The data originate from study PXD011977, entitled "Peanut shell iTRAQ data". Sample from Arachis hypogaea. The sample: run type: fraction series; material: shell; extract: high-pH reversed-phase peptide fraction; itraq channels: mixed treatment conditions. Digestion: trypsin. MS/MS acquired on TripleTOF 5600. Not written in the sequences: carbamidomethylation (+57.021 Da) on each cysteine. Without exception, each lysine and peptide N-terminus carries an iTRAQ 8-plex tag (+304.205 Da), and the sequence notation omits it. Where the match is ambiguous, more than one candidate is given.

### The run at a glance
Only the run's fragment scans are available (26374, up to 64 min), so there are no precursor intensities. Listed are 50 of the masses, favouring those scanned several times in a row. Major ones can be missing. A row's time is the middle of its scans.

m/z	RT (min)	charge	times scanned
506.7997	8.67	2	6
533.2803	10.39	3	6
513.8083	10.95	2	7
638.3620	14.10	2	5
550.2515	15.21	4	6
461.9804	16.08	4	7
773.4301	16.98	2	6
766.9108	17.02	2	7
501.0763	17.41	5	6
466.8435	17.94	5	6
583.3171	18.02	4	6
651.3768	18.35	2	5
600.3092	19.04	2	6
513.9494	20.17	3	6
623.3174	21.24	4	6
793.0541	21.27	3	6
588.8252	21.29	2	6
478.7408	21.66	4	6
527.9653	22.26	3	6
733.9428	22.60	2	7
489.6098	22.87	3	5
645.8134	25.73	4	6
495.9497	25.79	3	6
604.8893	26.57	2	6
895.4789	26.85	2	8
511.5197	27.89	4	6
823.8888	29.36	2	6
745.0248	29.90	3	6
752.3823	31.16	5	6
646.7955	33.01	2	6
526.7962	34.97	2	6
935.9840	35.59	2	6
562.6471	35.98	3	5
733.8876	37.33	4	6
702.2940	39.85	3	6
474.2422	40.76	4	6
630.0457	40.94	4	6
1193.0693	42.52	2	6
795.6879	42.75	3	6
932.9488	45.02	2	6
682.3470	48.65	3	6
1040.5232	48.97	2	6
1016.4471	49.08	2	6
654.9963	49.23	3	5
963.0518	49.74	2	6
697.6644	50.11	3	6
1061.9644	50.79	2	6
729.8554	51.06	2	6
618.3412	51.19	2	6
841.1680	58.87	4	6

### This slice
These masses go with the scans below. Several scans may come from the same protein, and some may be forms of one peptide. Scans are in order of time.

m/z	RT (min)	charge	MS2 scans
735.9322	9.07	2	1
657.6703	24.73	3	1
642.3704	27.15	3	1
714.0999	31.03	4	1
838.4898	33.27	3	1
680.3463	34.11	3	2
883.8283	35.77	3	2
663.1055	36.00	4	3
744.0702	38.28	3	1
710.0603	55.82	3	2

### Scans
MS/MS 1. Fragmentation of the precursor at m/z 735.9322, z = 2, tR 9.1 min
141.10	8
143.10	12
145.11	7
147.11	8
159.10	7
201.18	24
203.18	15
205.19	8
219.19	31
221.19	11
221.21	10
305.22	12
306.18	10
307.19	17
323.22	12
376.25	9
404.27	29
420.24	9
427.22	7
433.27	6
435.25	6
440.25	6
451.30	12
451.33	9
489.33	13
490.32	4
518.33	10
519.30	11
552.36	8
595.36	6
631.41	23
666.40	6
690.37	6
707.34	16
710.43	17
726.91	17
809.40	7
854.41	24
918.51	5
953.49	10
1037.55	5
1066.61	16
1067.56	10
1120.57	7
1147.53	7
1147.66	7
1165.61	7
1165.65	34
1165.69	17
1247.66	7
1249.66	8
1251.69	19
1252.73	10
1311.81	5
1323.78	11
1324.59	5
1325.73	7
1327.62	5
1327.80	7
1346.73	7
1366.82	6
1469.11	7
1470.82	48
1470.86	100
Candidate: VNIEGTTK at M+1
Estimated probability: 45%
From: Very-long-chain 3-oxoacyl-CoA reductase (Ahy_B10g101737, A0A444X096), if the peptide is right
Labelled peaks: 404.27 (b1), 420.24 (y5 2+), 490.32 (a2), 518.33 (b2), 552.36 (y2), 631.41 (b3), 710.43 (y4), 918.51 (b6), 1066.61 (y7)

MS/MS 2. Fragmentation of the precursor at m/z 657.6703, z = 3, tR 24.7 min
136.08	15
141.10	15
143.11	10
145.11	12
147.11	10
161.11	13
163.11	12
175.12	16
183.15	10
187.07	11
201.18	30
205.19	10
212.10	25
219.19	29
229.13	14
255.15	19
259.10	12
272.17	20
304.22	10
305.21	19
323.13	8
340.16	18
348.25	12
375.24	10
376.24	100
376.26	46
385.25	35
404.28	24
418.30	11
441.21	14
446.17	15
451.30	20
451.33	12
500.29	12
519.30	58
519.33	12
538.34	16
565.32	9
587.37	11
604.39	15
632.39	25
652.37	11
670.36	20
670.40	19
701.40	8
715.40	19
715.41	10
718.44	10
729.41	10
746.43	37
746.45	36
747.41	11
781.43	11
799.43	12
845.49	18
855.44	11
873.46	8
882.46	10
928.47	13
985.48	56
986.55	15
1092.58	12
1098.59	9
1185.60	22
Candidate: APNQASLGEEGIDLPR
Estimated probability: 99%
From: Protein kinase domain-containing protein (Ahy_A01g000383, A0A445EKE5)
Labelled peaks: 175.12 (y1), 272.17 (y2), 305.21 (cleaved tag), 340.16 (int PNQ), 348.25 (a1), 385.25 (y3), 652.37 (y6-H2O), 715.41 (b4), 781.43 (y7-H2O), 799.43 (y7), 873.46 (b6), 928.47 (y8), 985.48 (y9), 986.55 (b7), 1098.59 (y10), 1185.60 (y11)

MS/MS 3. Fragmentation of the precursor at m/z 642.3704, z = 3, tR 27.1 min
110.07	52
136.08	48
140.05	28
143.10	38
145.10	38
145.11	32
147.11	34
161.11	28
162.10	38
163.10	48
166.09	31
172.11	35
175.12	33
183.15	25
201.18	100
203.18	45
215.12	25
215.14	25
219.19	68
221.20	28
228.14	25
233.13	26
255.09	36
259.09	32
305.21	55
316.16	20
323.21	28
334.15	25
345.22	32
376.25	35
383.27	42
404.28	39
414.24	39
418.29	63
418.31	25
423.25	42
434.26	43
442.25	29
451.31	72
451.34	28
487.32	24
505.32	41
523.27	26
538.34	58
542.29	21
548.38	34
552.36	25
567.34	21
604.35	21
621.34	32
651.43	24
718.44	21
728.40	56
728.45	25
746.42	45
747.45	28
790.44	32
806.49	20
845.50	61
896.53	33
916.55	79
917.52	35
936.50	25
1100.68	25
Candidate: LSPGSVAIASSISK
Estimated probability: 99%
From: Uncharacterized protein (Ahy_B05g076345, A0A444Z319)
Labelled peaks: 418.29 (b1), 451.31 (y1), 487.32 (b2-H2O), 505.32 (b2), 538.34 (y2), 651.43 (y3), 718.44 (a5), 728.40 (b5-H2O), 746.42 (b5), 845.50 (b6), 896.53 (y6), 916.55 (b7), 1100.68 (b9)

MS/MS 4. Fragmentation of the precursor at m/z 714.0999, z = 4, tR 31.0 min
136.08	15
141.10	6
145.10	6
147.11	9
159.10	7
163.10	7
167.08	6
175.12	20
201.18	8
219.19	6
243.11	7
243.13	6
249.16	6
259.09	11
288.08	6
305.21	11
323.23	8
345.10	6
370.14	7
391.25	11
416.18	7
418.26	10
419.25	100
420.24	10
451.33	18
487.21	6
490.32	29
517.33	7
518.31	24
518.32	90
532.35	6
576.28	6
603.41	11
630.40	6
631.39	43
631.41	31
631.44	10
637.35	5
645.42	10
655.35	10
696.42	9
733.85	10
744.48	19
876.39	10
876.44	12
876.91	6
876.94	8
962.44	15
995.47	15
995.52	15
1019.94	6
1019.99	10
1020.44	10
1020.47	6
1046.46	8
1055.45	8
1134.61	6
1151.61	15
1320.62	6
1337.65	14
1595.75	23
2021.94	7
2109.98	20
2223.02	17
Candidate: NVIIAN(deam)GDGVEEADRPNEGFYIR
Estimated probability: 90%
From: Glucose-1-phosphate adenylyltransferase (Ahy_A07g034486, A0A445CBZ6)
Labelled peaks: 136.08 (imm Y), 175.12 (y1), 288.08 (int N(deam)GD), 305.21 (cleaved tag), 345.10 (int N(deam)GDG), 419.25 (b1), 490.32 (a2), 518.32 (b2), 603.41 (a3), 631.41 (b3), 655.35 (y5), 733.85 (y12 2+), 962.44 (y17 2+), 1019.94 (y18 2+), 1020.44 (y18 2+ 13C), 1046.46 (y19-H2O 2+), 1151.61 (y9), 1320.62 (y11-NH3), 1337.65 (y11), 1595.75 (y13), 2109.98 (y19), 2223.02 (y20)

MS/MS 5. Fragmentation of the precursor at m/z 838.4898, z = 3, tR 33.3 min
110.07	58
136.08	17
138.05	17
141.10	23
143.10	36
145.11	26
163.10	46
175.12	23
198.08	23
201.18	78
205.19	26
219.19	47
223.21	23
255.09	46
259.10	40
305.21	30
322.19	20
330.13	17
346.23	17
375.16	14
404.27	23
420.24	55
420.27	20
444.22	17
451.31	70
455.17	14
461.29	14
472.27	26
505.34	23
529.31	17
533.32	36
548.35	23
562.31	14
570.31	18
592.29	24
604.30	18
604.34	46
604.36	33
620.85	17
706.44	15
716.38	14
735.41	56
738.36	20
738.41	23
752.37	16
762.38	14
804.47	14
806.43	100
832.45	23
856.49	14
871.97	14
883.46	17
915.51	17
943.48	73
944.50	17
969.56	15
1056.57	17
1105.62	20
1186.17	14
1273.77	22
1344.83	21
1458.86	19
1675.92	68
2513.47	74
Candidate: DIAMAHILAFENKK
Estimated probability: 99%
From: NAD-dependent epimerase/dehydratase domain-containing protein (Ahy_A01g004331, A0A445EVS5)
Labelled peaks: 110.07 (imm H), 305.21 (cleaved tag), 420.24 (b1), 451.31 (y1), 505.34 (a2), 533.32 (b2), 604.36 (b3), 620.85 (b9 2+), 735.41 (b4), 806.43 (b5), 943.48 (b6), 1056.57 (b7), 1273.77 (y5), 1344.83 (y6)

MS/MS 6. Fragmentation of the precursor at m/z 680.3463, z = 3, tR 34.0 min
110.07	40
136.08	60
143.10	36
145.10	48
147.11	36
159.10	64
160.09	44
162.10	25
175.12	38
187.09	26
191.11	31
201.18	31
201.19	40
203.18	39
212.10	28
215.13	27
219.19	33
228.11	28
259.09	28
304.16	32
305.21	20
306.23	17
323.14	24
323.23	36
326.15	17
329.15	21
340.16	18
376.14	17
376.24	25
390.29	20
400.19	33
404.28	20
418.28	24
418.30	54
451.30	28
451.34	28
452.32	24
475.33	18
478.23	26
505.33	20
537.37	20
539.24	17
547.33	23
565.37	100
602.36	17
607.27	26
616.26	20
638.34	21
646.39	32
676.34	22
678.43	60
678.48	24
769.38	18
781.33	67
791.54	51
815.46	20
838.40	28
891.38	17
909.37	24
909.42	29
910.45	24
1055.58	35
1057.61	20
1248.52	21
Candidate: LFILPNQQSSESSER
Estimated probability: 99%
From: Transcription factor Pur-alpha 1 (Ahy_A04g020325, A0A444ZHK3)
Labelled peaks: 175.12 (y1), 187.09 (y3-H2O 2+), 304.16 (y2), 340.16 (int PNQ), 418.30 (b1), 478.23 (y4), 537.37 (a2), 565.37 (b2), 607.27 (y5), 616.26 (y11-NH3 2+), 781.33 (y7), 791.54 (b4), 891.38 (y8-H2O)

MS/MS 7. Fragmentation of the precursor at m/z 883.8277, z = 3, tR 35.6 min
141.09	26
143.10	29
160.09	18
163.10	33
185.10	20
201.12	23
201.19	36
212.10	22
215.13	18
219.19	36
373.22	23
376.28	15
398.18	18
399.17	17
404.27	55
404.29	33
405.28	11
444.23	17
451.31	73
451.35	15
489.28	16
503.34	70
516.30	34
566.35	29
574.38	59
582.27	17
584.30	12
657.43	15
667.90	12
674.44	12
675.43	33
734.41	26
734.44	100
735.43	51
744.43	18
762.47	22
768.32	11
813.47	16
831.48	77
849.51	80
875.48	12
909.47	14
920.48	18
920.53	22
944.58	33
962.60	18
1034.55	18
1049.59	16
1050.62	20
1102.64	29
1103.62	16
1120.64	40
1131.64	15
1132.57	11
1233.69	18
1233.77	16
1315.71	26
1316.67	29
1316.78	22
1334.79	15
Candidate: VVATSSISAITPSPNWPADK
Estimated probability: 99%
From: NAD-dependent epimerase/dehydratase domain-containing protein (Ahy_A01g004331, A0A445EVS5)
Labelled peaks: 212.10 (int PN), 376.28 (a1), 398.18 (int PNW), 451.31 (y1), 503.34 (b2), 566.35 (y2), 574.38 (b3), 657.43 (b4-H2O), 675.43 (b4), 734.44 (y4), 762.47 (b5), 831.48 (b6-H2O), 849.51 (b6), 920.53 (y5), 944.58 (b7-H2O), 1034.55 (y6), 1049.59 (b8), 1102.64 (b9-H2O), 1120.64 (b9), 1315.71 (y9), 1316.78 (b11-H2O), 1334.79 (b11)

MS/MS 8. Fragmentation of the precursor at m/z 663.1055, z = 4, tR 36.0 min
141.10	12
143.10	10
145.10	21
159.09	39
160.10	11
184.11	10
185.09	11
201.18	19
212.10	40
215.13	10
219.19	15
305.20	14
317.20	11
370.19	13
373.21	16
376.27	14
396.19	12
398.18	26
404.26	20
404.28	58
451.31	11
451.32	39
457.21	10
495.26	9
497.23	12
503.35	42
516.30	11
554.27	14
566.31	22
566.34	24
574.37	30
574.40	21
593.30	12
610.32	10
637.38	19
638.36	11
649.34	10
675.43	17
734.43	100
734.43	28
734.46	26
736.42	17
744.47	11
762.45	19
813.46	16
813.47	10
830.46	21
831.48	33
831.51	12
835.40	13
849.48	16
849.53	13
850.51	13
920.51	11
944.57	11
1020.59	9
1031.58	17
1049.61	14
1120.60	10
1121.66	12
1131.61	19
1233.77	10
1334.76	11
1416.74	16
The same neutral mass as scan 7, at another charge and at about the same time. Recurring here: that scan's b2, b4, b8, b11, y2, y4 and y5.
Candidate: VVATSSISAITPSPNWPADK
Estimated probability: 99%
From: NAD-dependent epimerase/dehydratase domain-containing protein (Ahy_A01g004331, A0A445EVS5)
Labelled peaks: 159.09 (imm W), 404.28 (b1), 451.32 (y1), 503.35 (b2), 566.31 (y7 2+), 566.34 (y2), 637.38 (y3), 649.34 (y9-H2O 2+), 675.43 (b4), 734.43 (y4), 831.48 (b6-H2O), 849.48 (b6), 920.51 (y5), 944.57 (b7-H2O), 1031.58 (b8-H2O), 1049.61 (b8), 1131.61 (y7), 1334.76 (b11), 1416.74 (y10)

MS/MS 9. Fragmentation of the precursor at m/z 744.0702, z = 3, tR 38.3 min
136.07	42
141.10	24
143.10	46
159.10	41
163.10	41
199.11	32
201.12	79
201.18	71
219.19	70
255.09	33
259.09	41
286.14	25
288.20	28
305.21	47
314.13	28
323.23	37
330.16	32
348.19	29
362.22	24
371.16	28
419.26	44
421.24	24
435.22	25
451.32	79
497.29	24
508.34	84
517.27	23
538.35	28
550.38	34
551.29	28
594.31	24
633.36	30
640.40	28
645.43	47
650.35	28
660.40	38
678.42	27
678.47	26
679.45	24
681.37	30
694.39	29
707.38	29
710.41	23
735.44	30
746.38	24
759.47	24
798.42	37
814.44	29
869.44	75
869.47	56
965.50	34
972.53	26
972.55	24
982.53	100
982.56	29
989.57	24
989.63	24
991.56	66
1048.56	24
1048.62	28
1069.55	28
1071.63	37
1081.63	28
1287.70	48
Candidate: YGSWALVTGPTDGIGK
Estimated probability: 90%
From: Very-long-chain 3-oxoacyl-CoA reductase (Ahy_B10g101737, A0A444X096)
Labelled peaks: 136.07 (imm Y), 305.21 (cleaved tag), 314.13 (int PTD), 451.32 (y1), 508.34 (y2), 594.31 (b3-H2O), 798.42 (b4), 869.44 (b5), 982.53 (b6), 991.56 (y7)

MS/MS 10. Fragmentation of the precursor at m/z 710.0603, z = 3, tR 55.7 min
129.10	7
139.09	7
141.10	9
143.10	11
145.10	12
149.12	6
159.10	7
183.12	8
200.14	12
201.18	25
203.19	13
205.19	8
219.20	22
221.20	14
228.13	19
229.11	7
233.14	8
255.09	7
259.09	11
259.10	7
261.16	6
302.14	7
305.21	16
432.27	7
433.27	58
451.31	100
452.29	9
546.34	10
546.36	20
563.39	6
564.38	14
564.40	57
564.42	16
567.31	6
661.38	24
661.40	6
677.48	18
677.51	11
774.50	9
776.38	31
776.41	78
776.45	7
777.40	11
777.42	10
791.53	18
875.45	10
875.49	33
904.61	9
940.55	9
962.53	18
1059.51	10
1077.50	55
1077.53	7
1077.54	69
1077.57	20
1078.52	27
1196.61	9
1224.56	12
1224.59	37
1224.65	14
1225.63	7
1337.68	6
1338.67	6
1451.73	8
Candidate: QLDDVSDFLNLIK
Estimated probability: 99%
From: Glucose-6-phosphate 1-dehydrogenase (Ahy_A01g003929, A0A445EUJ0)
Labelled peaks: 228.13 (int LN), 261.16 (int FL), 433.27 (b1), 451.31 (y1), 546.36 (b2), 564.40 (y2), 661.38 (b3), 677.48 (y3), 774.50 (y4-NH3), 776.41 (b4), 791.53 (y4), 875.49 (b5), 904.61 (y5), 962.53 (b6), 1059.51 (b7-H2O), 1077.54 (b7), 1196.61 (a8), 1224.59 (b8), 1337.68 (b9), 1451.73 (b10)

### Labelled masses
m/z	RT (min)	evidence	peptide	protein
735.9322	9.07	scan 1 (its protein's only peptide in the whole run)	VNIEGTTK at M+1 (only a guess)	Very-long-chain 3-oxoacyl-CoA reductase (A0A444X096), if the peptide is right (rests on one peptide)
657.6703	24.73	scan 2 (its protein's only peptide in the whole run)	APNQASLGEEGIDLPR	Protein kinase domain-containing protein (A0A445EKE5) (rests on one peptide)
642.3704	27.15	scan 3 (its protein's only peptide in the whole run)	LSPGSVAIASSISK	Uncharacterized protein (A0A444Z319) (rests on one peptide)
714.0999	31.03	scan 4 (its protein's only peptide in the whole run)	NVIIAN(deam)GDGVEEADRPNEGFYIR	Glucose-1-phosphate adenylyltransferase (A0A445CBZ6) (rests on one peptide)
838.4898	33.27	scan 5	DIAMAHILAFENKK	NAD-dependent epimerase/dehydratase domain-containing protein (A0A445EVS5)
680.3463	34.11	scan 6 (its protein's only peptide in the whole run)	LFILPNQQSSESSER	Transcription factor Pur-alpha 1 (A0A444ZHK3) (rests on one peptide)
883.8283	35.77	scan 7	VVATSSISAITPSPNWPADK	NAD-dependent epimerase/dehydratase domain-containing protein (A0A445EVS5)
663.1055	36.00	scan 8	VVATSSISAITPSPNWPADK	NAD-dependent epimerase/dehydratase domain-containing protein (A0A445EVS5)
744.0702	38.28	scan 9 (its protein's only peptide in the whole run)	YGSWALVTGPTDGIGK	Very-long-chain 3-oxoacyl-CoA reductase (A0A444X096) (rests on one peptide)
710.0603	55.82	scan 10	QLDDVSDFLNLIK	Glucose-6-phosphate 1-dehydrogenase (A0A445EUJ0)

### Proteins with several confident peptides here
- Scans 5, 7 and 8: 2 peptides of NAD-dependent epimerase/dehydratase domain-containing protein (Ahy_A01g004331, A0A445EVS5). These scans cover residues 120-139 and 228-241 of its 319 residues.